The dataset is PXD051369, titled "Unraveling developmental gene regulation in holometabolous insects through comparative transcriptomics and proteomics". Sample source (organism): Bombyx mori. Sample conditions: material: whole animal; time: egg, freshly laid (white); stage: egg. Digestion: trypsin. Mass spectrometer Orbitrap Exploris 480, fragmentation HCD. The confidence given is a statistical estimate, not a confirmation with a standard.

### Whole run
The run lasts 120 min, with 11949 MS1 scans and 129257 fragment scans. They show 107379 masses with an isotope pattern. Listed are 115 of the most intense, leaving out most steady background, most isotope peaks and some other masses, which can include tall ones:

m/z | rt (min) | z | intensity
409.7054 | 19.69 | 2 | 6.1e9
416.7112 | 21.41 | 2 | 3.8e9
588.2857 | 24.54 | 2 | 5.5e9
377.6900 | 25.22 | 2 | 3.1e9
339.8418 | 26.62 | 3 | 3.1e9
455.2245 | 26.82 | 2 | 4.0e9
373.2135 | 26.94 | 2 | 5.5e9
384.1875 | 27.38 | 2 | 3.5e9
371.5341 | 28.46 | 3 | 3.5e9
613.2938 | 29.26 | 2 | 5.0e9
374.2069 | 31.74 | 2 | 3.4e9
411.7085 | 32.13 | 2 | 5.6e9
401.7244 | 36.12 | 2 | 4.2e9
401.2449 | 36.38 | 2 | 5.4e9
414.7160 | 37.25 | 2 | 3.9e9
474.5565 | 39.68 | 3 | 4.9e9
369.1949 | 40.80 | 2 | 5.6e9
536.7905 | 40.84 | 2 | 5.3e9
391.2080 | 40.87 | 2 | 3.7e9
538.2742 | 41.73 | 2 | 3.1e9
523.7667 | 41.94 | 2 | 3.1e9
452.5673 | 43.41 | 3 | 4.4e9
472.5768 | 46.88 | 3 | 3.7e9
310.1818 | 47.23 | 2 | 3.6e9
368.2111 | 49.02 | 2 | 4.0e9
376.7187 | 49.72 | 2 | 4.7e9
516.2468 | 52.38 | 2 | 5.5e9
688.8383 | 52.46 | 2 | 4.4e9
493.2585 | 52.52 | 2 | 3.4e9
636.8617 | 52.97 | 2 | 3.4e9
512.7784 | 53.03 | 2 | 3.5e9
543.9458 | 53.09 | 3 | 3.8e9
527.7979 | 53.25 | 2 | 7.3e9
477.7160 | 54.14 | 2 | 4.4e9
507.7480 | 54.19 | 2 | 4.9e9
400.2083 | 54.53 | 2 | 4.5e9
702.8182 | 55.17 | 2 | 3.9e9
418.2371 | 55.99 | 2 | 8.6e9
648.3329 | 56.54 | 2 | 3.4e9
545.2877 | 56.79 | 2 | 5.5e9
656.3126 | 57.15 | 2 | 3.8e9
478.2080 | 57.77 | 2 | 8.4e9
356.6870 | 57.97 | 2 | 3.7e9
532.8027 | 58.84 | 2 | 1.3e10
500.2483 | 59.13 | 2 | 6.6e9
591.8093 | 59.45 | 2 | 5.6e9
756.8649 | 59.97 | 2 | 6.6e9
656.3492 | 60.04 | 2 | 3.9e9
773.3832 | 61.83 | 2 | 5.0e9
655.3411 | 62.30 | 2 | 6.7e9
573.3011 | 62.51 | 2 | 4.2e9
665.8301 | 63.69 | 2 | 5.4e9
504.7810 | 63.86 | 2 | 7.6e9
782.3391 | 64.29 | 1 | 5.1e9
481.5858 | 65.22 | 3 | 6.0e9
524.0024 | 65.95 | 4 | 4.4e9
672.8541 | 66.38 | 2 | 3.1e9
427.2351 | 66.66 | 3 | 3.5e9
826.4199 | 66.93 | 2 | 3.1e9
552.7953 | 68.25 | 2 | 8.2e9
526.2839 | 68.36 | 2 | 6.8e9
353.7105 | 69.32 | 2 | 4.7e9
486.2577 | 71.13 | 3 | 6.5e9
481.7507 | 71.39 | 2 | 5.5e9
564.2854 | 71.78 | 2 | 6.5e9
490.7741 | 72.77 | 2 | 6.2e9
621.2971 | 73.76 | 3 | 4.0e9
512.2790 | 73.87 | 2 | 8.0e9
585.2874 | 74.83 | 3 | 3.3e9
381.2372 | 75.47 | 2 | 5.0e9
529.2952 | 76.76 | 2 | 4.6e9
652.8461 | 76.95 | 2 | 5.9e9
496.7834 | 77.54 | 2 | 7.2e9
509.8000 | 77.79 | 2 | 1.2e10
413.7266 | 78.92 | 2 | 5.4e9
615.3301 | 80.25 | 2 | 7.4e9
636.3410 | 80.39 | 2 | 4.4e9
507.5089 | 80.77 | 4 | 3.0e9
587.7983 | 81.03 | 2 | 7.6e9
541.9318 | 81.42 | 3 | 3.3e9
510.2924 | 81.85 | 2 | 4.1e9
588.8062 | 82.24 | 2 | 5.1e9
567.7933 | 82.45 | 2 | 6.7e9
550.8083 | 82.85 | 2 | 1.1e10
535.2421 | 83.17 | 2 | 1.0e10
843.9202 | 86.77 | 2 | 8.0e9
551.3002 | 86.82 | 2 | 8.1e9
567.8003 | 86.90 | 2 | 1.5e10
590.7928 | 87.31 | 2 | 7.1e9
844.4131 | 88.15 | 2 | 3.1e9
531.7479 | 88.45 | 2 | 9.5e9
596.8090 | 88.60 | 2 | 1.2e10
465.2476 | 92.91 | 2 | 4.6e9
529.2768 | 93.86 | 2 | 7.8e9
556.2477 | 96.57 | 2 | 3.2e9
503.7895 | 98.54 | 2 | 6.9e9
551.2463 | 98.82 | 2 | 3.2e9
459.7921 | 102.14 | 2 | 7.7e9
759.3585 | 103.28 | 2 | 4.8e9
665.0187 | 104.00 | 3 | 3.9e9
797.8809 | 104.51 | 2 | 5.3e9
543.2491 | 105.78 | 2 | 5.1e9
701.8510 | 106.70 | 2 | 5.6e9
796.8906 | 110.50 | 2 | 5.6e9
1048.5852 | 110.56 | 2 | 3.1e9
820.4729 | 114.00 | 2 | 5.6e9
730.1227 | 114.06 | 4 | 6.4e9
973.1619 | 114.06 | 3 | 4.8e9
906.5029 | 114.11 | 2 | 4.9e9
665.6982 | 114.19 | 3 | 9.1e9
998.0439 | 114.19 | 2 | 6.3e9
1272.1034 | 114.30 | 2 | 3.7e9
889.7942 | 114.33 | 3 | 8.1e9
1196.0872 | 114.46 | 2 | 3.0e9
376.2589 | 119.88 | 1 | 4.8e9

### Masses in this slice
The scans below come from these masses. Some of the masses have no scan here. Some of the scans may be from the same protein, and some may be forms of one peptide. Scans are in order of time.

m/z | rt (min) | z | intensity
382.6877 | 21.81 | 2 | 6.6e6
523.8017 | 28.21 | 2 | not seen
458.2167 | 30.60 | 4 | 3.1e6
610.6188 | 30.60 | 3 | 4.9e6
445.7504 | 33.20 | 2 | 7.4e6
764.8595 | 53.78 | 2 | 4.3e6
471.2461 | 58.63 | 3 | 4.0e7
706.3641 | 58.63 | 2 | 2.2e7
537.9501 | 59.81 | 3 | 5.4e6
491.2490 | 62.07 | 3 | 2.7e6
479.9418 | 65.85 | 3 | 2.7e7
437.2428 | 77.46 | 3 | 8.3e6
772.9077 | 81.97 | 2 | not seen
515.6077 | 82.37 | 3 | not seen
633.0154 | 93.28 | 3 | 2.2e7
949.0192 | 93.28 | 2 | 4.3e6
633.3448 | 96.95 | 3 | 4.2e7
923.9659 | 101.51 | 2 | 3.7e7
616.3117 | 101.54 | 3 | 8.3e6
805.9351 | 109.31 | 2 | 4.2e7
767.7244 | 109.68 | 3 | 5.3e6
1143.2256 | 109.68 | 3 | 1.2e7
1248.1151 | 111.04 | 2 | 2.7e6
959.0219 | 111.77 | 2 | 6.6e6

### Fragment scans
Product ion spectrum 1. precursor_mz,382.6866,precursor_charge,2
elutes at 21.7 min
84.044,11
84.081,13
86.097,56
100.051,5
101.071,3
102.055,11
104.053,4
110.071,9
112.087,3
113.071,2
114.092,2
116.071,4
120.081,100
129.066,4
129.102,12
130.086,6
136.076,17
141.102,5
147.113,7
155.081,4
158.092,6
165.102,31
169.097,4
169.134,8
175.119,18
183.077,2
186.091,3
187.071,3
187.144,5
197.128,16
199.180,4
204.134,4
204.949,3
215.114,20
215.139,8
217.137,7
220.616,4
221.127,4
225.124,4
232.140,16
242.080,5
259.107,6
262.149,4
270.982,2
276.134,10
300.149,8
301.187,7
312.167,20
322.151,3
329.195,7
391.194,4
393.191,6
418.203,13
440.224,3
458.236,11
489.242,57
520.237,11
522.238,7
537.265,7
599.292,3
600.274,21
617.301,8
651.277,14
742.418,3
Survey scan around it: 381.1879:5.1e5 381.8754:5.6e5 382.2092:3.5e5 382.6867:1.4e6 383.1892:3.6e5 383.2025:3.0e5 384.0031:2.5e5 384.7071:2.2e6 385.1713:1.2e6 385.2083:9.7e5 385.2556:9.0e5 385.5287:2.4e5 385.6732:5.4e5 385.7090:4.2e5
What each peak is:
- 175.119: y(1)
- 232.140: y(2)
- 418.203: y(4)
- 489.242: y(5)
- 617.301: y(6)
- 276.134: b(2)
- 158.092: y(1)-NH3
- 215.114: y(2)-NH3
- 599.292: y(6)-H2O
- 600.274: y(6)-NH3
- 300.149: y(6)-H2O++
- 259.107: b(2)-NH3
- 129.066: internal AG
- 187.071: internal GE
- 84.044: immonium E-H2O
- 101.071: immonium Q
- 102.055: immonium E
- 112.087: immonium R-NH3
- 120.081: immonium F
Candidates, best first: {"FQAGEGR": "very strong"}

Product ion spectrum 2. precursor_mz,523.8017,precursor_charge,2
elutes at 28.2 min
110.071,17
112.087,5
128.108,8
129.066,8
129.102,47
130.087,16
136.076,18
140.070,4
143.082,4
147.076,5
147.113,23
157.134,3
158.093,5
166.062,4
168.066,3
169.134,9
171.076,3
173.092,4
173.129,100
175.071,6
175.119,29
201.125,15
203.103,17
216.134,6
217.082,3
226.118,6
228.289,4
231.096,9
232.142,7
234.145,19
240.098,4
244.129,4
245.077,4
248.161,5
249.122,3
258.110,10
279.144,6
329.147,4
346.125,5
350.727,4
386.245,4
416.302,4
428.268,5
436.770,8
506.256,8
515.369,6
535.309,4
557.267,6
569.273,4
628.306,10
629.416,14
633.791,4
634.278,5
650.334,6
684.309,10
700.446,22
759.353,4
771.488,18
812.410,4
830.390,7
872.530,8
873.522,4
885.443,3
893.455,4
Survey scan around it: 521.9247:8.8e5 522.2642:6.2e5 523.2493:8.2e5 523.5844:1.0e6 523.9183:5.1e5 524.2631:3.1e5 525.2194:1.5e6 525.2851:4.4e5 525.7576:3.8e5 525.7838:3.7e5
What each peak is:
- 175.119: y(1)
- 416.302: y(3)
- 515.369: y(4)
- 629.416: y(5)
- 700.446: y(6)
- 350.727: y(6)++
- 771.488: y(7)
- 386.245: y(7)++
- 872.530: y(8)
- 436.770: y(8)++
- 175.071: b(2)
- 158.093: y(1)-NH3
- 258.110: b(3)-H2O
- 329.147: b(4)-H2O
- 147.076: a(2)
- 226.118: internal TAA-H2O
- 244.129: internal TAA
- 112.087: immonium R-NH3
Candidates, best first: {"SSTAANVIKR": "very strong"}
Probable co-eluting peptide: KGEVESEAIAHEGSK [z=3] - y(1) 147.113, y(2) 234.145, y(5) 557.267, y(6) 628.306, b(7) 759.353, b(8) 830.390

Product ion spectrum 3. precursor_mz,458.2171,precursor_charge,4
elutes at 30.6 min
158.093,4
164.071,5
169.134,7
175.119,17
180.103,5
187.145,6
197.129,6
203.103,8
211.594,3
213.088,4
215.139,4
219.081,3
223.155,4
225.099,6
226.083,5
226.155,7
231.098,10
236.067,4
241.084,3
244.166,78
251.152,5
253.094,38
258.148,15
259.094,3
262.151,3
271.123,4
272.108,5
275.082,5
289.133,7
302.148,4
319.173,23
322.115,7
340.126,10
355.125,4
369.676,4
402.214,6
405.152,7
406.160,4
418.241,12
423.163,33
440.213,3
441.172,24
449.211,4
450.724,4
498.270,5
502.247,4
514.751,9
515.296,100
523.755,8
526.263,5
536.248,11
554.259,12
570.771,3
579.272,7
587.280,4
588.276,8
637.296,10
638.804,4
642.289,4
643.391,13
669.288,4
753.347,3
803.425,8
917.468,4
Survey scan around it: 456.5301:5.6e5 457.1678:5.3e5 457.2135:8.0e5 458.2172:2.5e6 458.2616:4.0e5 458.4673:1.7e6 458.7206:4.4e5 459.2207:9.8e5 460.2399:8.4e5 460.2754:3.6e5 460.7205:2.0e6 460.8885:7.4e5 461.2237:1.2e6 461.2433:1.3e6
What each peak is:
- 175.119: y(1)
- 262.151: y(2)
- 319.173: y(3)
- 418.241: y(4)
- 515.296: y(5)
- 258.148: y(5)++
- 643.391: y(6)
- 803.425: y(7)
- 402.214: y(7)++
- 917.468: y(8)
- 523.755: y(9)++
- 588.276: y(10)++
- 638.804: y(11)++
- 253.094: b(2)
- 340.126: b(3)
- 441.172: b(4)
- 554.259: b(5)
- 158.093: y(1)-NH3
- 302.148: y(3)-NH3
- 498.270: y(5)-NH3
- 450.724: y(8)-NH3++
- 514.751: y(9)-H2O++
- 579.272: y(10)-H2O++
- 322.115: b(3)-H2O
- 423.163: b(4)-H2O
- 536.248: b(5)-H2O
- 637.296: b(6)-H2O
- 225.099: a(2)
- 526.263: a(5)
- 169.134: internal PV-CO
- 187.145: internal TL-CO
- 197.129: internal PV
- 203.103: internal TE-CO
- 213.088: internal TE-H2O
- 215.139: internal TL
- 226.155: internal KP
- 231.098: internal TE
- 241.084: internal EE-H2O
- 259.094: internal EE
- 275.082: internal NC[Carbamidomethyl]
- 289.133: internal C[Carbamidomethyl]K
Candidates, best first: {"DHSTLTEENC[Carbamidomethyl]KPVGSR": "very strong"}

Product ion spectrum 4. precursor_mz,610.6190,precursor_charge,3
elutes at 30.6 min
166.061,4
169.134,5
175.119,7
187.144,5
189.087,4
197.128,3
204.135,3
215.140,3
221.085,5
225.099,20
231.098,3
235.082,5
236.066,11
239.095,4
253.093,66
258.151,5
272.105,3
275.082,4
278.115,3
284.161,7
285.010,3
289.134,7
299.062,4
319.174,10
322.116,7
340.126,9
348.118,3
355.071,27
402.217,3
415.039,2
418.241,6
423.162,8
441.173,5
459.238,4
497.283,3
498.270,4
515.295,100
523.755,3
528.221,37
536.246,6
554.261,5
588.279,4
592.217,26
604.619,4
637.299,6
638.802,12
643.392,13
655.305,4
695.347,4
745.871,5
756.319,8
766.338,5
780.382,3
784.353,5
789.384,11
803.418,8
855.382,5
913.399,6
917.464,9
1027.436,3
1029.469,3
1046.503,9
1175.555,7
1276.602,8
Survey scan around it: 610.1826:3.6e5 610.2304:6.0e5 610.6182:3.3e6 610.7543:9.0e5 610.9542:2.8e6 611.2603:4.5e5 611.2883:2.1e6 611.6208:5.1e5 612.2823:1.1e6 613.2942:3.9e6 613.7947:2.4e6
The same neutral mass as scan 3, in a different charge state and at about the same time. The peaks in common include scan 3's y(5)++, y(6), y(7), y(7)++, y(8), y(9)++, y(10)++ and y(11)++.
What each peak is:
- 175.119: y(1)
- 319.174: y(3)
- 418.241: y(4)
- 515.295: y(5)
- 258.151: y(5)++
- 643.392: y(6)
- 803.418: y(7)
- 402.217: y(7)++
- 917.464: y(8)
- 459.238: y(8)++
- 1046.503: y(9)
- 523.755: y(9)++
- 1175.555: y(10)
- 588.279: y(10)++
- 1276.602: y(11)
- 638.802: y(11)++
- 695.347: y(12)++
- 745.871: y(13)++
- 789.384: y(14)++
- 253.093: b(2)
- 340.126: b(3)
- 441.173: b(4)
- 554.261: b(5)
- 655.305: b(6)
- 784.353: b(7)
- 913.399: b(8)
- 1027.436: b(9)
- 497.283: y(5)-H2O
- 498.270: y(5)-NH3
- 1029.469: y(9)-NH3
- 780.382: y(14)-H2O++
- 235.082: b(2)-H2O
- 322.116: b(3)-H2O
- 423.162: b(4)-H2O
- 536.246: b(5)-H2O
- 637.299: b(6)-H2O
- 766.338: b(7)-H2O
- 225.099: a(2)
- 604.619: p-H2O+++
- 169.134: internal PV-CO
- 187.144: internal TL-CO
- 189.087: internal ST
- 197.128: internal PV
- 215.140: internal TL
- 231.098: internal TE
- 275.082: internal NC[Carbamidomethyl]
- 289.134: internal C[Carbamidomethyl]K
Candidates, best first: {"DHSTLTEENC[Carbamidomethyl]KPVGSR": "very strong"}

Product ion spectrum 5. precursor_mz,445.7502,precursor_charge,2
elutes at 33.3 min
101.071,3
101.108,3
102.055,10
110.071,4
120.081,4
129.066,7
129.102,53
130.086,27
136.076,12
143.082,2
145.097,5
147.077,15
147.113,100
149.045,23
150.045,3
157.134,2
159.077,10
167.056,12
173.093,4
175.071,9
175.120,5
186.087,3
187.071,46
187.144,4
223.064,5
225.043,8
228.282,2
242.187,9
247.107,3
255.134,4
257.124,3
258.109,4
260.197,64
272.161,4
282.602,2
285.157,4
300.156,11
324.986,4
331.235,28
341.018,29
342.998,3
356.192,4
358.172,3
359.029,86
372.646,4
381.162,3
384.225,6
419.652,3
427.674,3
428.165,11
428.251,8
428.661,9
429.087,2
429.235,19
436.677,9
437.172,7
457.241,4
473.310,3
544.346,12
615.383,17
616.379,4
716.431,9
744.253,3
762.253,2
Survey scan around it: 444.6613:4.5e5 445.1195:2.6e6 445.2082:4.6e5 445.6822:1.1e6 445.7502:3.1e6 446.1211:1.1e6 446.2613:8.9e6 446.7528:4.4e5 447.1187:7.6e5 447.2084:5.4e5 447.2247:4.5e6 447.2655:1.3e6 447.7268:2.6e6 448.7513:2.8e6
Against scan 2, the neutral mass is about 156.10 Da lighter. Recurring here: scan 2's b(2). Shifted by that mass: that scan's y(3) to 260.197 (y(2) here), y(5) to 473.310 (y(4) here), y(6) to 544.346 (y(5) here), y(7) to 615.383 (y(6) here), y(8) to 716.431 (y(7) here).
What each peak is:
- 147.113: y(1)
- 260.197: y(2)
- 473.310: y(4)
- 544.346: y(5)
- 615.383: y(6)
- 716.431: y(7)
- 175.071: b(2)
- 129.102: y(1)-H2O
- 130.086: y(1)-NH3
- 242.187: y(2)-H2O
- 258.109: b(3)-H2O
- 147.077: a(2)
- 257.124: internal AAN
- 285.157: internal ANV
- 356.192: internal AANV
- 358.172: internal TAAN
- 101.108: immonium K
Candidates, best first: {"SSTAANVIK": "very strong"}

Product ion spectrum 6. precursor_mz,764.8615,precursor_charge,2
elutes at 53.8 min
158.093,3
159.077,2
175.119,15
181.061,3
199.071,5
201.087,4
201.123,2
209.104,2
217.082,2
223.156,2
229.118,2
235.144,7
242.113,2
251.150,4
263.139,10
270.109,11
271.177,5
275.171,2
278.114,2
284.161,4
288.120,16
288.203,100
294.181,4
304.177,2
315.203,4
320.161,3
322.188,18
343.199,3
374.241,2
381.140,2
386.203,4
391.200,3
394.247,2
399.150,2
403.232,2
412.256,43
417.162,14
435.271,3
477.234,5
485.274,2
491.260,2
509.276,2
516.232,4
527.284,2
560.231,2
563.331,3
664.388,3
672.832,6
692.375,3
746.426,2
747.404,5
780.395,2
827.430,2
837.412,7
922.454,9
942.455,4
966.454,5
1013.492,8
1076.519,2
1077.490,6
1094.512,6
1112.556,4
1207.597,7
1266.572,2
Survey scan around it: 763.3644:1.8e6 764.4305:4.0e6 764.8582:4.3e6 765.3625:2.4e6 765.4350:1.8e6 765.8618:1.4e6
What each peak is:
- 315.203: y(3)
- 412.256: y(4)
- 527.284: y(5)
- 827.430: y(8)
- 942.455: y(9)
- 1013.492: y(10)
- 1112.556: y(11)
- 217.082: b(2)
- 288.120: b(3)
- 417.162: b(4)
- 516.232: b(5)
- 201.123: y(2)-NH3
- 394.247: y(4)-H2O
- 509.276: y(5)-H2O
- 199.071: b(2)-H2O
- 270.109: b(3)-H2O
- 399.150: b(4)-H2O
Candidates, best first: {"[Acetyl]-SSAEVADNSVDPPAK": "very strong"}

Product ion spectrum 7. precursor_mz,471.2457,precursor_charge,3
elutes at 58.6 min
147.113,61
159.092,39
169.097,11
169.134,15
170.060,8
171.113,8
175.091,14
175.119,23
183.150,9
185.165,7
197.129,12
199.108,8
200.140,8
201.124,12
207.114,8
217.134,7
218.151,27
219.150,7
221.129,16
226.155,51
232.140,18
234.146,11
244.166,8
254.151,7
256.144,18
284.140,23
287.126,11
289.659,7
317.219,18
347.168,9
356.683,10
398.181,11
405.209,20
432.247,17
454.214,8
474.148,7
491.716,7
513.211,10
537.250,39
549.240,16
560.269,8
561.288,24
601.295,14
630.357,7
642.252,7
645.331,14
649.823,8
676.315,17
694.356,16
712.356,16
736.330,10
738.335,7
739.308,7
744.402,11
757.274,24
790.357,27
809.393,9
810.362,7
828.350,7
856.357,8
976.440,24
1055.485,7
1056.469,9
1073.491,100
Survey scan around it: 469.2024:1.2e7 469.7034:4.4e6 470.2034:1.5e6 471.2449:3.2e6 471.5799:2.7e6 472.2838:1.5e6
What each peak is:
- 147.113: y(1)
- 218.151: y(2)
- 317.219: y(3)
- 432.247: y(4)
- 561.288: y(5)
- 676.315: y(6)
- 790.357: y(7)
- 976.440: y(8)
- 1073.491: y(9)
- 537.250: y(9)++
- 601.295: y(10)++
- 649.823: y(11)++
- 200.140: y(2)-H2O
- 201.124: y(2)-NH3
- 1055.485: y(9)-H2O
- 1056.469: y(9)-NH3
- 183.150: a(2)
- 171.113: internal VA
- 226.155: internal PK
- 256.144: internal PW-CO
- 284.140: internal PW
- 398.181: internal PWN
- 474.148: internal NDED
- 513.211: internal PWND
- 642.252: internal PWNDE
- 159.092: immonium W
Candidates, best first: {"LPKPWNDEDVAK": "very strong"}

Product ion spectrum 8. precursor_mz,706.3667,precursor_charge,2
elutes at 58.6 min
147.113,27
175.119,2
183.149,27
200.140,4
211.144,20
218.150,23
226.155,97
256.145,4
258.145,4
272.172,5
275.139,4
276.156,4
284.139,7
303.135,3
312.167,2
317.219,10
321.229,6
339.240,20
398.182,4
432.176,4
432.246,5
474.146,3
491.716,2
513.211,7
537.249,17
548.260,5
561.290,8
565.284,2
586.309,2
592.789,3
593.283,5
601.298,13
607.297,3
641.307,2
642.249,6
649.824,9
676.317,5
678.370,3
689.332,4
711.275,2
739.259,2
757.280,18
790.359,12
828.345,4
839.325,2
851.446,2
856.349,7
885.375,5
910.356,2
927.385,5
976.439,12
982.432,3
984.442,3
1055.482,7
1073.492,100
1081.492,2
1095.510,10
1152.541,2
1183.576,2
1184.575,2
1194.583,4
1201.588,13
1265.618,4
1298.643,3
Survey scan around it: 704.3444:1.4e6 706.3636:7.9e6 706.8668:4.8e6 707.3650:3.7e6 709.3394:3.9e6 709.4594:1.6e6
Same neutral mass as scan 7, at another charge and at about the same time. The peaks in common include scan 7's y(5), y(6), y(7), y(8), y(9), y(9)++, y(10)++ and y(11)++.
What each peak is:
- 147.113: y(1)
- 218.150: y(2)
- 317.219: y(3)
- 432.246: y(4)
- 561.290: y(5)
- 676.317: y(6)
- 790.359: y(7)
- 976.439: y(8)
- 1073.492: y(9)
- 537.249: y(9)++
- 1201.588: y(10)
- 601.298: y(10)++
- 1298.643: y(11)
- 649.824: y(11)++
- 211.144: b(2)
- 339.240: b(3)
- 851.446: b(7)
- 1095.510: b(9)
- 548.260: b(9)++
- 1194.583: b(10)
- 1265.618: b(11)
- 200.140: y(2)-H2O
- 1055.482: y(9)-H2O
- 1183.576: y(10)-H2O
- 592.789: y(10)-NH3++
- 641.307: y(11)-NH3++
- 321.229: b(3)-H2O
- 183.149: a(2)
- 226.155: internal PK
- 256.145: internal PW-CO
- 284.139: internal PW
- 398.182: internal PWN
- 474.146: internal NDED
- 513.211: internal PWND
- 642.249: internal PWNDE
- 757.280: internal PWNDED
- 1184.575: y(10)-H2O iso1
Candidates, best first: {"LPKPWNDEDVAK": "very strong"}

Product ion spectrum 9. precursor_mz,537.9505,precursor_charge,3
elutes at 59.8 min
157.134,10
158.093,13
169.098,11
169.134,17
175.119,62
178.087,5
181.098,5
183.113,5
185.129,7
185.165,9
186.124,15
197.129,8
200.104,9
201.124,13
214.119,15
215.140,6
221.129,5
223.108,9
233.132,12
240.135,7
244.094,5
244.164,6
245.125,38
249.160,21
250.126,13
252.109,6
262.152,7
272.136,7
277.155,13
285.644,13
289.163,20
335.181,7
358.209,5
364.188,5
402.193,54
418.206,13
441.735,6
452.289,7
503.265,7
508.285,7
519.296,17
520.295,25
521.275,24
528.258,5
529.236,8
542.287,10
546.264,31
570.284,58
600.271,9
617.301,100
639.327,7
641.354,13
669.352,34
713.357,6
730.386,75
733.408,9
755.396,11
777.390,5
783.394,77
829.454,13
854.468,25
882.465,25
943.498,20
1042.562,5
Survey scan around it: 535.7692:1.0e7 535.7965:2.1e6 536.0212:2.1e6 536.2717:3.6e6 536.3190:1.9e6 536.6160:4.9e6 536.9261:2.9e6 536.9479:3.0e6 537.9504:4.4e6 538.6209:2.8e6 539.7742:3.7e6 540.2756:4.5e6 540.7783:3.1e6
What each peak is:
- 175.119: y(1)
- 289.163: y(2)
- 418.206: y(3)
- 546.264: y(4)
- 617.301: y(5)
- 730.386: y(6)
- 829.454: y(7)
- 943.498: y(8)
- 1042.562: y(9)
- 402.193: b(3)
- 250.126: b(4)++
- 570.284: b(5)
- 285.644: b(5)++
- 669.352: b(6)
- 335.181: b(6)++
- 783.394: b(7)
- 882.465: b(8)
- 441.735: b(8)++
- 158.093: y(1)-NH3
- 272.136: y(2)-NH3
- 528.258: y(4)-H2O
- 529.236: y(4)-NH3
- 600.271: y(5)-NH3
- 713.357: y(6)-NH3
- 542.287: a(5)
- 641.354: a(6)
- 755.396: a(7)
- 854.468: a(8)
- 157.134: internal LA-CO
- 169.098: internal PA
- 185.129: internal LA
- 186.124: internal VN-CO
- 200.104: internal AQ
- 214.119: internal VN
- 244.094: internal EN
Candidates, best first: {"RMNPAVNVLAQENR": "very strong"}

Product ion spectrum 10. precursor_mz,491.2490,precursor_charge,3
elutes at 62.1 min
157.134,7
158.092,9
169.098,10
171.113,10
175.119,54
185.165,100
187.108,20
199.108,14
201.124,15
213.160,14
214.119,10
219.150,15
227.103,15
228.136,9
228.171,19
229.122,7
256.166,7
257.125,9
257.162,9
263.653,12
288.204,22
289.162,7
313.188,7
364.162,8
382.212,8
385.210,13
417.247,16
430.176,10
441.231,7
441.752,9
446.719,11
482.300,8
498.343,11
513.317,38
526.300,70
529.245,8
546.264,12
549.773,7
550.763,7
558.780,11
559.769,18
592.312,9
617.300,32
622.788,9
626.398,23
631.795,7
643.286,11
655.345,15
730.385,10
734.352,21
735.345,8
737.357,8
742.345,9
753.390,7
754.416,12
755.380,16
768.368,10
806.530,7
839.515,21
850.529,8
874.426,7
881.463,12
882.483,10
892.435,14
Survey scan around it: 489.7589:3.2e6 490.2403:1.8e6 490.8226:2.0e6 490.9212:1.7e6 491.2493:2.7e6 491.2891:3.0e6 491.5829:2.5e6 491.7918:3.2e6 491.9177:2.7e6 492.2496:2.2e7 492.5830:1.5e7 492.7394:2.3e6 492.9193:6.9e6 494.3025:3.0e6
Relative to scan 9, the neutral mass is about 140.10 Da lighter. The peaks in common include scan 9's y(1), y(2), y(4), y(5) and y(6). Moved by the same mass: scan 9's b(5) to 430.176 (b(4) here), b(6) to 529.245 (b(5) here), b(7) to 643.286 (b(6) here).
What each peak is:
- 175.119: y(1)
- 289.162: y(2)
- 546.264: y(4)
- 617.300: y(5)
- 730.385: y(6)
- 430.176: b(4)
- 529.245: b(5)
- 643.286: b(6)
- 158.092: y(1)-NH3
Candidates, best first: {"M[Oxidation]NPAVNVLAQENR": "very strong"}

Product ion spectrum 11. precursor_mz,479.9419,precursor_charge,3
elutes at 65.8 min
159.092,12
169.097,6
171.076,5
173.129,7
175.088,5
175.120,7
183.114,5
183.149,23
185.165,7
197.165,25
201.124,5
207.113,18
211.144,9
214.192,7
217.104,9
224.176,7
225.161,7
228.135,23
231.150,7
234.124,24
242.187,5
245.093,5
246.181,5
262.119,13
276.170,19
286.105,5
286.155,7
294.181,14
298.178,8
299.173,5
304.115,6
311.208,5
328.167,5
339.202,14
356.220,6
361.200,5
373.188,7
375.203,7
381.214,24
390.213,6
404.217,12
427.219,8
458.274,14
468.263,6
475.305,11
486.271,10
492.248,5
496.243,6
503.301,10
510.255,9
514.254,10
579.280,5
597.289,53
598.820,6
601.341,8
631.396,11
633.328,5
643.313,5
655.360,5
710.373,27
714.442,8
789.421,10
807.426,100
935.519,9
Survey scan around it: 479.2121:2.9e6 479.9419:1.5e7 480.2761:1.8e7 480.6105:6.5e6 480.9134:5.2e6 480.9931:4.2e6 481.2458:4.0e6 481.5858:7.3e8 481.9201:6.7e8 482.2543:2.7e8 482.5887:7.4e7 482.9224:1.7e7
What each peak is:
- 294.181: y(2)
- 381.214: y(3)
- 510.255: y(4)
- 597.289: y(5)
- 710.373: y(6)
- 807.426: y(7)
- 404.217: y(7)++
- 935.519: y(8)
- 468.263: y(8)++
- 598.820: y(10)++
- 655.360: y(11)++
- 242.187: b(2)
- 503.301: b(4)
- 631.396: b(5)
- 276.170: y(2)-H2O
- 492.248: y(4)-H2O
- 579.280: y(5)-H2O
- 789.421: y(7)-H2O
- 224.176: b(2)-H2O
- 225.161: b(2)-NH3
- 339.202: b(3)-NH3
- 486.271: b(4)-NH3
- 214.192: a(2)
- 475.305: a(4)
- 173.129: internal LS-CO
- 183.114: internal LS-H2O
- 183.149: internal PL-CO
- 201.124: internal LS
- 211.144: internal PL
- 228.135: internal IN
- 234.124: internal NF-CO
- 262.119: internal NF
- 286.105: internal SES-H2O
- 298.178: internal PLS
- 304.115: internal SES
- 375.203: internal INF
- 390.213: internal NFK
- 427.219: internal PLSE
- 514.254: internal PLSES
Candidates, best first: {"KINFKPLSESFK": "very strong"}

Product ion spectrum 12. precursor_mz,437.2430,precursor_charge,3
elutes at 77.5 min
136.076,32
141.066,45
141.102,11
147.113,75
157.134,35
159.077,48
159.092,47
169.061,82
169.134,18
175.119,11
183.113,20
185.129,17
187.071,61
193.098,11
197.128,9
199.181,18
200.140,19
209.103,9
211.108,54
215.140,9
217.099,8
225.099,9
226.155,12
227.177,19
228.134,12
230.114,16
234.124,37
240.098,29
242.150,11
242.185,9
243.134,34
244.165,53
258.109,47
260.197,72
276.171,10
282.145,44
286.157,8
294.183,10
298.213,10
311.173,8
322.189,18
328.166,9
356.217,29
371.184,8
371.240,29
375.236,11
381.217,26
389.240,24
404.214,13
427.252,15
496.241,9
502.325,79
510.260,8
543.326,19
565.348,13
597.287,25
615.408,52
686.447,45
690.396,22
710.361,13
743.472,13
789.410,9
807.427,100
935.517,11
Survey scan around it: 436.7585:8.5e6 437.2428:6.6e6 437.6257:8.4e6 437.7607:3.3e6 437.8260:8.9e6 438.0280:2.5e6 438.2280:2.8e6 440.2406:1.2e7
Relative to scan 11, the neutral mass is about 128.10 Da lighter. The peaks in common include scan 11's y(2), y(3), y(4), y(5), y(6), y(7), y(7)++ and y(8).
What each peak is:
- 147.113: y(1)
- 294.183: y(2)
- 381.217: y(3)
- 510.260: y(4)
- 597.287: y(5)
- 710.361: y(6)
- 807.427: y(7)
- 404.214: y(7)++
- 935.517: y(8)
- 228.134: b(2)
- 276.171: y(2)-H2O
- 789.410: y(7)-H2O
- 211.108: b(2)-NH3
- 200.140: a(2)
Candidates, best first: {"INFKPLSESFK": "very strong"}

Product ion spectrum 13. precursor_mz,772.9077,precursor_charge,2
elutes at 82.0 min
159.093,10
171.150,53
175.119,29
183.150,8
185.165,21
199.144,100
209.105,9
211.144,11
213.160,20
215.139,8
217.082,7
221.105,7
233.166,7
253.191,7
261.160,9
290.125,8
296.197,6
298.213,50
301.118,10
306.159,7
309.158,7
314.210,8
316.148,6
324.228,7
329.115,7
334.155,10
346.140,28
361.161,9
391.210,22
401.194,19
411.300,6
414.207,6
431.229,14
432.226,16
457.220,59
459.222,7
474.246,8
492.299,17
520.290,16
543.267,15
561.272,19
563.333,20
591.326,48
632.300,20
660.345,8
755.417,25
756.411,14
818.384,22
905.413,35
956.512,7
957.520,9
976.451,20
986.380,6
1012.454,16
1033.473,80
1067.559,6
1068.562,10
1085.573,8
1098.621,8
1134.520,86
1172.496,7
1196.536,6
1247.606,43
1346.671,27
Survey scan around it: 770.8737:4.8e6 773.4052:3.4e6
What each peak is:
- 175.119: y(1)
- 632.300: y(5)
- 818.384: y(6)
- 905.413: y(7)
- 976.451: y(8)
- 1033.473: y(9)
- 1134.520: y(10)
- 1247.606: y(11)
- 1346.671: y(12)
- 199.144: b(2)
- 298.213: b(3)
- 411.300: b(4)
- 414.207: y(3)-H2O
- 171.150: a(2)
- 185.165: internal VL-CO
- 213.160: internal VL
- 215.139: internal LT
- 296.197: internal VLT-H2O
- 314.210: internal VLT
- 159.093: immonium W
Candidates, best first: {"VVVLTGASWAEQER": "very strong"}

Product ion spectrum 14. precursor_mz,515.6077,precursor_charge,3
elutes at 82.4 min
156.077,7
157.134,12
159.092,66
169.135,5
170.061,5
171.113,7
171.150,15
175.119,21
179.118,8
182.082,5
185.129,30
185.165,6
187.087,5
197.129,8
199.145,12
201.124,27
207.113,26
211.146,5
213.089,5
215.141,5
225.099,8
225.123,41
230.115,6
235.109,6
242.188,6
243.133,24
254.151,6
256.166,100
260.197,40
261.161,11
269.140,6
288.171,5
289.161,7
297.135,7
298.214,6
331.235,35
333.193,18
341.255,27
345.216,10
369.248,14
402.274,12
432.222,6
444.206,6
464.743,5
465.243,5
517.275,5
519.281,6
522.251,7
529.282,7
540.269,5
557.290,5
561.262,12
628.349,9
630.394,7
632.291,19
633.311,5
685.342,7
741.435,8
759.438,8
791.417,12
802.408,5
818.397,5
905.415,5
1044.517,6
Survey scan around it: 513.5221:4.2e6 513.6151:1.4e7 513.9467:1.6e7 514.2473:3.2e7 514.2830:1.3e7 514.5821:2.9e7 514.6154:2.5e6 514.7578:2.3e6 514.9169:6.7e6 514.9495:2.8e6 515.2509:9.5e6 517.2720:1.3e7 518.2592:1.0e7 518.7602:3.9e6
Same neutral mass as scan 13, at another charge and at about the same time. The peaks in common include that scan's b(2), b(3), y(1) and y(7).
What each peak is:
- 175.119: y(1)
- 432.222: y(3)
- 561.262: y(4)
- 905.415: y(7)
- 199.145: b(2)
- 298.214: b(3)
- 444.206: y(7)-H2O++
- 171.150: a(2)
- 159.092: immonium W
Candidates, best first: {"VVVLTGASWAEQER": "very strong"}

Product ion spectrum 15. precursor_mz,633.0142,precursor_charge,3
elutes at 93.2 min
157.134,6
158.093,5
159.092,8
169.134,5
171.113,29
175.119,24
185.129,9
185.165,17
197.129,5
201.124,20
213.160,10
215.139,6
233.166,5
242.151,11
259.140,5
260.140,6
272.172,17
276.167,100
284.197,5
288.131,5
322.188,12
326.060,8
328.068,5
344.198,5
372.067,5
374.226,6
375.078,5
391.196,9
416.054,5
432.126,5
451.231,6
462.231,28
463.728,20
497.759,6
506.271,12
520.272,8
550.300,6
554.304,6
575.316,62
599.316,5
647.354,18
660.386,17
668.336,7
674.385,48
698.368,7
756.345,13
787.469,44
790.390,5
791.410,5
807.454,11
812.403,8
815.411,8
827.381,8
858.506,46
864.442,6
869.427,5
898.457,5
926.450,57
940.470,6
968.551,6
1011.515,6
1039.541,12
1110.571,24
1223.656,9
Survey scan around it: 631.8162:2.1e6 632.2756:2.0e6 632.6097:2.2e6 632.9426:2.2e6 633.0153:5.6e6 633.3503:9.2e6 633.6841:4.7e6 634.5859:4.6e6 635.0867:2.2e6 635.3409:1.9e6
What each peak is:
- 175.119: y(1)
- 276.167: y(2)
- 391.196: y(3)
- 462.231: y(4)
- 575.316: y(5)
- 674.385: y(6)
- 787.469: y(7)
- 858.506: y(8)
- 171.113: b(2)
- 242.151: b(3)
- 698.368: b(7)
- 812.403: b(8)
- 926.450: b(9)
- 463.728: b(9)++
- 1039.541: b(10)
- 520.272: b(10)++
- 1110.571: b(11)
- 1223.656: b(12)
- 158.093: y(1)-NH3
- 259.140: y(2)-NH3
- 898.457: a(9)
- 157.134: internal IA-CO
- 185.129: internal IA
- 185.165: internal LV-CO
- 213.160: internal LV
- 284.197: internal ALV
Candidates, best first: {"VAAFTHANNIALVIADTR": "very strong"}

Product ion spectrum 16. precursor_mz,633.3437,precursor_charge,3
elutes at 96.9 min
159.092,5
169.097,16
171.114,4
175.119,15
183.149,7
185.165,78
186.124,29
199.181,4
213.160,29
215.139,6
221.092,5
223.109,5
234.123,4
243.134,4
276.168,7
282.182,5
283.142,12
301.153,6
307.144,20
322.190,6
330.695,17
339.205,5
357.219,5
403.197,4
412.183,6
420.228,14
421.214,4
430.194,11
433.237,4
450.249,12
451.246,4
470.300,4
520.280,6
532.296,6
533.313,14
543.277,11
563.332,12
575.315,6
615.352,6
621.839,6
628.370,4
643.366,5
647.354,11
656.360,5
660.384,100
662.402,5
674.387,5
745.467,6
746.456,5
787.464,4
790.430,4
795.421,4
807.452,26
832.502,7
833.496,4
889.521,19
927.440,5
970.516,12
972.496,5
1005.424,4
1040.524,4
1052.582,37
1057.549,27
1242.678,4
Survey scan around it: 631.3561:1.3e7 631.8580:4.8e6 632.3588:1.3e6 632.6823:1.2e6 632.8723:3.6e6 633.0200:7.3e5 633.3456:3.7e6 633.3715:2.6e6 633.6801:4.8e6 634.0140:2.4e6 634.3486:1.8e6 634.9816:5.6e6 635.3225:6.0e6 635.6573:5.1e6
What each peak is:
- 175.119: y(1)
- 276.168: y(2)
- 575.315: y(5)
- 674.387: y(6)
- 787.464: y(7)
- 171.114: b(2)
- 927.440: b(9)
- 1040.524: b(10)
- 223.109: y(4)-NH3++
Candidates, best first: {"VAAFTHANN[Deamidated]IALVIADTR": "weak", "VAAFTHAN[Deamidated]NIALVIADTR": "very weak"}

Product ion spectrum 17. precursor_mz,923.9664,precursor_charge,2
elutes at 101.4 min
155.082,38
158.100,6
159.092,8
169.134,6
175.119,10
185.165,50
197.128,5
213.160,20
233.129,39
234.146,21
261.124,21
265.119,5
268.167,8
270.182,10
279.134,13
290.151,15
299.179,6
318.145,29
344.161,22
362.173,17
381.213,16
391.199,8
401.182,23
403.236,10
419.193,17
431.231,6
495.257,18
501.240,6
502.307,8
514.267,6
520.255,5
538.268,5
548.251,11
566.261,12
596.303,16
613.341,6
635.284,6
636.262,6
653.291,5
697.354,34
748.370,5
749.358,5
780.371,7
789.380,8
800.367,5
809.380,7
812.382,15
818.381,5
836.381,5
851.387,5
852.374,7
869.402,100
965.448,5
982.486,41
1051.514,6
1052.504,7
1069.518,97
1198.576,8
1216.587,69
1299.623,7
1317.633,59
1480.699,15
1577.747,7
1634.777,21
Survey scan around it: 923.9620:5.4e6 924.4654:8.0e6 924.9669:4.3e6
What each peak is:
- 234.146: y(2)
- 381.213: y(3)
- 495.257: y(4)
- 596.303: y(5)
- 697.354: y(6)
- 812.382: y(7)
- 869.402: y(8)
- 982.486: y(9)
- 1069.518: y(10)
- 1216.587: y(11)
- 1317.633: y(12)
- 1480.699: y(13)
- 1577.747: y(14)
- 789.380: y(14)++
- 1634.777: y(15)
- 213.160: b(2)
- 270.182: b(3)
- 851.387: y(8)-H2O
- 852.374: y(8)-NH3
- 1051.514: y(10)-H2O
- 1198.576: y(11)-H2O
- 1299.623: y(12)-H2O
- 780.371: y(14)-H2O++
- 809.380: y(15)-NH3++
- 613.341: b(6)-H2O
- 185.165: a(2)
- 155.082: internal GP
- 233.129: internal PY-CO
- 261.124: internal PY
- 265.119: internal YT
- 268.167: internal LGP
- 318.145: internal GPY
- 344.161: internal PYT-H2O
- 362.173: internal PYT
- 419.193: internal GPYT
- 431.231: internal LGPY
Candidates, best first: {"VLGPYTFSIGDTTNFSK": "very strong"}

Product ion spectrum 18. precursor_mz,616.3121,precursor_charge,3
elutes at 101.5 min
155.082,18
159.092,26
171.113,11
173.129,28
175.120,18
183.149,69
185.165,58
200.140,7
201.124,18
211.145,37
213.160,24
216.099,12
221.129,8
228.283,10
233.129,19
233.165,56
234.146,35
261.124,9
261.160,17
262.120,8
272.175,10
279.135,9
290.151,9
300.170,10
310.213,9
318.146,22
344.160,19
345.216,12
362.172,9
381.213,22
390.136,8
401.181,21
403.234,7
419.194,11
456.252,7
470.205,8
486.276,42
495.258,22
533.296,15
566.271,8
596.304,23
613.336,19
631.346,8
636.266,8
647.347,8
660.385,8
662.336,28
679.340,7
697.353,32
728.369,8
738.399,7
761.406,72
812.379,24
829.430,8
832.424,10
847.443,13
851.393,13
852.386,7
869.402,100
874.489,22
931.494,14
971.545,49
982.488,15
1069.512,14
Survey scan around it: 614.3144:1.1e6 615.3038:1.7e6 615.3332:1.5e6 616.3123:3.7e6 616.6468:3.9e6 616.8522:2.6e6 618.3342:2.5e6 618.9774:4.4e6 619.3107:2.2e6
Same neutral mass as scan 17, at another charge and at about the same time. Shared peaks include that scan's y(3), y(4), y(5), y(6), y(7), y(8), y(9) and y(10).
What each peak is:
- 234.146: y(2)
- 381.213: y(3)
- 495.258: y(4)
- 596.304: y(5)
- 697.353: y(6)
- 812.379: y(7)
- 869.402: y(8)
- 982.488: y(9)
- 1069.512: y(10)
- 213.160: b(2)
- 631.346: b(6)
- 679.340: y(6)-H2O
- 851.393: y(8)-H2O
- 613.336: b(6)-H2O
- 847.443: b(8)-H2O
- 185.165: a(2)
- 318.146: internal GPY
- 344.160: internal PYT-H2O
- 362.172: internal PYT
- 419.194: internal GPYT
Candidates, best first: {"VLGPYTFSIGDTTNFSK": "very strong"}

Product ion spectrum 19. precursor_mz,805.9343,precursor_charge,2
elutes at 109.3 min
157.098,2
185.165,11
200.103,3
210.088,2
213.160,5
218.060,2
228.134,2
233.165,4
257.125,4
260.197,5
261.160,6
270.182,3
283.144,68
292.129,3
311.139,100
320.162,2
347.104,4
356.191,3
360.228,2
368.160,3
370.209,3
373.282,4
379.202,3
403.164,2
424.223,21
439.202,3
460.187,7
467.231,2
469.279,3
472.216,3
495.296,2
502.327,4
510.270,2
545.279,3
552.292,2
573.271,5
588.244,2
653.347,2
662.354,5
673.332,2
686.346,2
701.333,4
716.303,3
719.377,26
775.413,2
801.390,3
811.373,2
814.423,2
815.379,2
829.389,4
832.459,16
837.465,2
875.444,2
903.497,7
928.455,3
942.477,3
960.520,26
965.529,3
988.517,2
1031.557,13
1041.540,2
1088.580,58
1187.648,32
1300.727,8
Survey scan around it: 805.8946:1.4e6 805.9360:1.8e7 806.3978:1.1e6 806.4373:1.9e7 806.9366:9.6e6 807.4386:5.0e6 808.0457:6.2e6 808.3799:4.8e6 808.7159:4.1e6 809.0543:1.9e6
What each peak is:
- 260.197: y(2)
- 373.282: y(3)
- 502.327: y(4)
- 662.354: y(5)
- 719.377: y(6)
- 832.459: y(7)
- 903.497: y(8)
- 960.520: y(9)
- 1031.557: y(10)
- 1088.580: y(11)
- 1187.648: y(12)
- 1300.727: y(13)
- 311.139: b(2)
- 424.223: b(3)
- 283.144: a(2)
- 157.098: internal VG
- 185.165: internal IV-CO
- 200.103: internal AGA
- 213.160: internal IV
- 218.060: internal GC[Carbamidomethyl]
- 228.134: internal VGA
- 233.165: internal FI-CO
- 257.125: internal GAGA
- 261.160: internal FI
- 270.182: internal IVG
- 347.104: internal GC[Carbamidomethyl]E
- 360.228: internal FIV
- 403.164: internal C[Carbamidomethyl]EL
- 460.187: internal IGC[Carbamidomethyl]E
Candidates, best first: {"YFIVGAGAIGC[Carbamidomethyl]ELLK": "very strong"}

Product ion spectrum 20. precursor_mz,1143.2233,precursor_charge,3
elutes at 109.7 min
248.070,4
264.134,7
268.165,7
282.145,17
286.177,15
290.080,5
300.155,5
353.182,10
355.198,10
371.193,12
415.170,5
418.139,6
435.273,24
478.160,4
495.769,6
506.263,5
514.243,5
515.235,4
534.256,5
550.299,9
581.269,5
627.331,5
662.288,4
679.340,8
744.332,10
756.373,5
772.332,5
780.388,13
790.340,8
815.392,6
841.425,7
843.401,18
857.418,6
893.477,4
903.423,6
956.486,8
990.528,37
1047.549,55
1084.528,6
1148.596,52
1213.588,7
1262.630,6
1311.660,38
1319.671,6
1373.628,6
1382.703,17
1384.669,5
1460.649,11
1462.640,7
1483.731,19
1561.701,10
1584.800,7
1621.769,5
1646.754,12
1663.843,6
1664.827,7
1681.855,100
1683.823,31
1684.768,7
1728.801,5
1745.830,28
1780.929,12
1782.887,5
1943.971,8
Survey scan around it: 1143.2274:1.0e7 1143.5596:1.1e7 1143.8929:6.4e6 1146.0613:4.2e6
What each peak is:
- 435.273: y(3)
- 550.299: y(4)
- 679.340: y(5)
- 780.388: y(6)
- 893.477: y(7)
- 990.528: y(8)
- 495.769: y(8)++
- 1047.549: y(9)
- 1148.596: y(10)
- 1311.660: y(11)
- 1382.703: y(12)
- 1483.731: y(13)
- 1584.800: y(14)
- 1681.855: y(15)
- 841.425: y(15)++
- 1780.929: y(16)
- 1943.971: y(17)
- 1262.630: y(22)++
- 1621.769: y(28)++
- 286.177: b(3)
- 662.288: b(6)
- 790.340: b(7)
- 903.423: b(8)
- 1646.754: b(14)
- 1745.830: b(15)
- 1663.843: y(15)-H2O
- 1664.827: y(15)-NH3
- 268.165: b(3)-H2O
- 355.198: b(4)-H2O
- 515.235: b(5)-H2O
- 772.332: b(7)-H2O
- 1728.801: b(15)-NH3
- 1561.701: b(28)-NH3++
- 248.070: internal SC[Carbamidomethyl]
- 282.145: internal PTT-H2O
- 290.080: internal C[Carbamidomethyl]E
- 300.155: internal PTT
- 353.182: internal EQL-H2O
- 371.193: internal EQL
- 415.170: internal NHY
- 418.139: internal C[Carbamidomethyl]EQ
- 478.160: internal TSC[Carbamidomethyl]E
- 514.243: internal NHYV
- 534.256: internal PTTAY
Candidates, best first: {"ALTSC[Carbamidomethyl]EQLSELNHYVPTTAYTGPLTEDFLR selected as M+1": "very strong"}

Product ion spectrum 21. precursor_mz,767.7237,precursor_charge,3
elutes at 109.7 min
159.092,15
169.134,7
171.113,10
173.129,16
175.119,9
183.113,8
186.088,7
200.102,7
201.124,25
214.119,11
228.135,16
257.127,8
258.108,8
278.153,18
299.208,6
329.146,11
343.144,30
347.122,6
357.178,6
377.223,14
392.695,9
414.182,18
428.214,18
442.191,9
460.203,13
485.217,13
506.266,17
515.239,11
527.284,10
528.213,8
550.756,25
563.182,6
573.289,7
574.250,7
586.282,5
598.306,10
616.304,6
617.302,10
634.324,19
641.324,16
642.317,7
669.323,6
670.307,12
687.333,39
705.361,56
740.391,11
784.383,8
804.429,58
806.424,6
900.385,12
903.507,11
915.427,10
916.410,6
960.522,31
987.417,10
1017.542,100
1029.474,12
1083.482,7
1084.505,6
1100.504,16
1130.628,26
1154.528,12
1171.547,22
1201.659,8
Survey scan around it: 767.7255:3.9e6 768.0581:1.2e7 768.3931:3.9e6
What each peak is:
- 278.153: y(2)
- 377.223: y(3)
- 506.266: y(4)
- 634.324: y(5)
- 705.361: y(6)
- 804.429: y(7)
- 903.507: y(8)
- 960.522: y(9)
- 1017.542: y(10)
- 1130.628: y(11)
- 1201.659: y(12)
- 201.124: b(2)
- 460.203: b(5)
- 573.289: b(6)
- 687.333: b(7)
- 784.383: b(8)
- 915.427: b(9)
- 1029.474: b(10)
- 1100.504: b(11)
- 1171.547: b(12)
- 617.302: y(5)-NH3
- 183.113: b(2)-H2O
- 442.191: b(5)-H2O
- 669.323: b(7)-H2O
- 670.307: b(7)-NH3
- 1083.482: b(11)-NH3
- 1154.528: b(12)-NH3
- 173.129: a(2)
- 171.113: internal IG
- 186.088: internal NA
- 200.102: internal AQ
- 214.119: internal GGV
- 228.135: internal LN
- 257.127: internal NAA
- 258.108: internal QE
- 329.146: internal AQE
- 343.144: internal NPM
- 347.122: internal SSGD
- 357.178: internal QEV
- 414.182: internal PMNA
- 428.214: internal VAQE
- 485.217: internal PMNAA
- 598.306: internal PMNAAI
Candidates, best first: {"ISSGDLNPMNAAIGGVVAQEVMK": "very strong"}

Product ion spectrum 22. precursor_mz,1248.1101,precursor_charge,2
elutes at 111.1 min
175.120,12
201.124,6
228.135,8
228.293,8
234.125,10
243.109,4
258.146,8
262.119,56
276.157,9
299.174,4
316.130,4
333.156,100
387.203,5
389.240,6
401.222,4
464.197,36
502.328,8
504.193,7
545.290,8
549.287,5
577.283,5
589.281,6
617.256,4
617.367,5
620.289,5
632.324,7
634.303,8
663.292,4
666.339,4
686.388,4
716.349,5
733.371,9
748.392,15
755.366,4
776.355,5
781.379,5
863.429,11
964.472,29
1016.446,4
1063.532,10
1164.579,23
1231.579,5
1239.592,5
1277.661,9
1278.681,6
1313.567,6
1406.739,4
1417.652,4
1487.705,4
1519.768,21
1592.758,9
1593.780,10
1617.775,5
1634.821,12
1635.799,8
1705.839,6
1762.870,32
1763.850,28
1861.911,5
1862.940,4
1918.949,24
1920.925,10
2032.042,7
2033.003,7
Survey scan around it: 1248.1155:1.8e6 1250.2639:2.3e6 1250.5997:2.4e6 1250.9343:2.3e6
What each peak is:
- 276.157: y(2)
- 389.240: y(3)
- 502.328: y(4)
- 748.392: y(6)
- 863.429: y(7)
- 964.472: y(8)
- 1063.532: y(9)
- 1164.579: y(10)
- 1277.661: y(11)
- 1519.768: y(14)
- 1634.821: y(15)
- 1705.839: y(16)
- 1762.870: y(17)
- 1861.911: y(18)
- 1918.949: y(19)
- 2032.042: y(20)
- 262.119: b(2)
- 333.156: b(3)
- 464.197: b(4)
- 577.283: b(5)
- 634.303: b(6)
- 733.371: b(7)
- 258.146: y(2)-H2O
- 1617.775: y(15)-NH3
- 316.130: b(3)-NH3
- 716.349: b(7)-NH3
- 1016.446: b(11)-NH3
- 234.125: a(2)
- 549.287: a(5)
- 1239.592: p-NH3++
- 201.124: internal TV
- 228.135: internal VGA
- 243.109: internal GGQ
- 299.174: internal GQI
- 401.222: internal MIGV
Candidates, best first: {"NFAMIGVGADGGQITVTDMDLIEK": "very strong"}

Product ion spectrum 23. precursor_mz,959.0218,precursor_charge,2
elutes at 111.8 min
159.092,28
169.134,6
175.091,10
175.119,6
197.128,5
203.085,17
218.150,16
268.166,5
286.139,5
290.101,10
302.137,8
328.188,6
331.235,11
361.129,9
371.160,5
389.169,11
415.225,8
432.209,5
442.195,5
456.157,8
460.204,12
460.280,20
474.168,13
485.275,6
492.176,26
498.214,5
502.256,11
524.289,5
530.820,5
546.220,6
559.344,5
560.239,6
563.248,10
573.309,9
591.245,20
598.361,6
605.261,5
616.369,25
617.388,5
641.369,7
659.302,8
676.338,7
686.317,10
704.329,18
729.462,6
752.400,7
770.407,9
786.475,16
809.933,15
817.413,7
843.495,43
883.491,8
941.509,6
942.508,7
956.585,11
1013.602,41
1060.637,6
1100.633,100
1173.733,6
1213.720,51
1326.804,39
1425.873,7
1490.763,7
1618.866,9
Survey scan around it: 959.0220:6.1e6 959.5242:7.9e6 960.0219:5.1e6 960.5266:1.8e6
What each peak is:
- 218.150: y(2)
- 331.235: y(3)
- 460.280: y(4)
- 559.344: y(5)
- 616.369: y(6)
- 786.475: y(8)
- 843.495: y(9)
- 956.585: y(10)
- 1013.602: y(11)
- 1100.633: y(12)
- 1213.720: y(13)
- 1326.804: y(14)
- 1425.873: y(15)
- 203.085: b(2)
- 492.176: b(5)
- 591.245: b(6)
- 704.329: b(7)
- 817.413: b(8)
- 598.361: y(6)-H2O
- 474.168: b(5)-H2O
- 686.317: b(7)-H2O
- 175.091: a(2)
- 563.248: a(6)
- 676.338: a(7)
- 286.139: internal GVE
- 290.101: internal SSD
- 302.137: internal SDV
- 328.188: internal DVL
- 389.169: internal SSDV
Candidates, best first: {"MASSDVLISGLGGLGVEIAK": "very strong"}

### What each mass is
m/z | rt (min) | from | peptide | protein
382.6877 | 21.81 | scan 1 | FQAGEGR | E1 ubiquitin-activating enzyme (A0A8R2AJ07)
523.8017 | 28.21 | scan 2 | SSTAANVIKR | E1 ubiquitin-activating enzyme (A0A8R2AJ07)
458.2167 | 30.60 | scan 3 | DHSTLTEENC[Carbamidomethyl]KPVGSR | E1 ubiquitin-activating enzyme (A0A8R2AJ07)
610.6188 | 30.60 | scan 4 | DHSTLTEENC[Carbamidomethyl]KPVGSR | E1 ubiquitin-activating enzyme (A0A8R2AJ07)
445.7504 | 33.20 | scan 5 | SSTAANVIK | E1 ubiquitin-activating enzyme (A0A8R2AJ07)
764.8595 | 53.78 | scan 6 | [Acetyl]-SSAEVADNSVDPPAK | E1 ubiquitin-activating enzyme (A0A8R2AJ07)
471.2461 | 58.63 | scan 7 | LPKPWNDEDVAK | E1 ubiquitin-activating enzyme (A0A8R2AJ07)
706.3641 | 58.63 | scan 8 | LPKPWNDEDVAK | E1 ubiquitin-activating enzyme (A0A8R2AJ07)
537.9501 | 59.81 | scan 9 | RMNPAVNVLAQENR | E1 ubiquitin-activating enzyme (A0A8R2AJ07)
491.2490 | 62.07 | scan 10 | M[Oxidation]NPAVNVLAQENR | E1 ubiquitin-activating enzyme (A0A8R2AJ07)
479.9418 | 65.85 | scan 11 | KINFKPLSESFK | E1 ubiquitin-activating enzyme (A0A8R2AJ07)
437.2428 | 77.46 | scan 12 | INFKPLSESFK | E1 ubiquitin-activating enzyme (A0A8R2AJ07)
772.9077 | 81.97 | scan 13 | VVVLTGASWAEQER | E1 ubiquitin-activating enzyme (A0A8R2AJ07)
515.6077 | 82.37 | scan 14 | VVVLTGASWAEQER | E1 ubiquitin-activating enzyme (A0A8R2AJ07)
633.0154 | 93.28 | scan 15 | VAAFTHANNIALVIADTR | E1 ubiquitin-activating enzyme (A0A8R2AJ07)
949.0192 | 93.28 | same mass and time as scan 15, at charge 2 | VAAFTHANNIALVIADTR | E1 ubiquitin-activating enzyme (A0A8R2AJ07)
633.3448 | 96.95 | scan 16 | VAAFTHANN[Deamidated]IALVIADTR (only a guess) | E1 ubiquitin-activating enzyme (A0A8R2AJ07), if the peptide is right
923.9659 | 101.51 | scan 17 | VLGPYTFSIGDTTNFSK | E1 ubiquitin-activating enzyme (A0A8R2AJ07)
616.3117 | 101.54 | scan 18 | VLGPYTFSIGDTTNFSK | E1 ubiquitin-activating enzyme (A0A8R2AJ07)
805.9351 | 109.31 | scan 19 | YFIVGAGAIGC[Carbamidomethyl]ELLK | E1 ubiquitin-activating enzyme (A0A8R2AJ07)
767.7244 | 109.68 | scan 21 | ISSGDLNPMNAAIGGVVAQEVMK | E1 ubiquitin-activating enzyme (A0A8R2AJ07)
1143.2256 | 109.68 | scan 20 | ALTSC[Carbamidomethyl]EQLSELNHYVPTTAYTGPLTEDFLR selected as M+1 | E1 ubiquitin-activating enzyme (A0A8R2AJ07)
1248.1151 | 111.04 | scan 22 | NFAMIGVGADGGQITVTDMDLIEK | E1 ubiquitin-activating enzyme (A0A8R2AJ07)
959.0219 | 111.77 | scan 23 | MASSDVLISGLGGLGVEIAK | E1 ubiquitin-activating enzyme (A0A8R2AJ07)

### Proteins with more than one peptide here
- Scans 1, 2, 3, 4, 5, 6, 7, 8, 9, 10, 11, 12, 13, 14, 15, 17, 18, 19, 20, 21, 22 and 23: 18 peptides of E1 ubiquitin-activating enzyme (A0A8R2AJ07). These scans cover residues 2-16, 63-82, 121-150, 154-185, 262-278, 293-304, 332-350, 382-404, 428-443, 464-502 and 521-543 of its 1043 residues. Scan 16 may belong here too.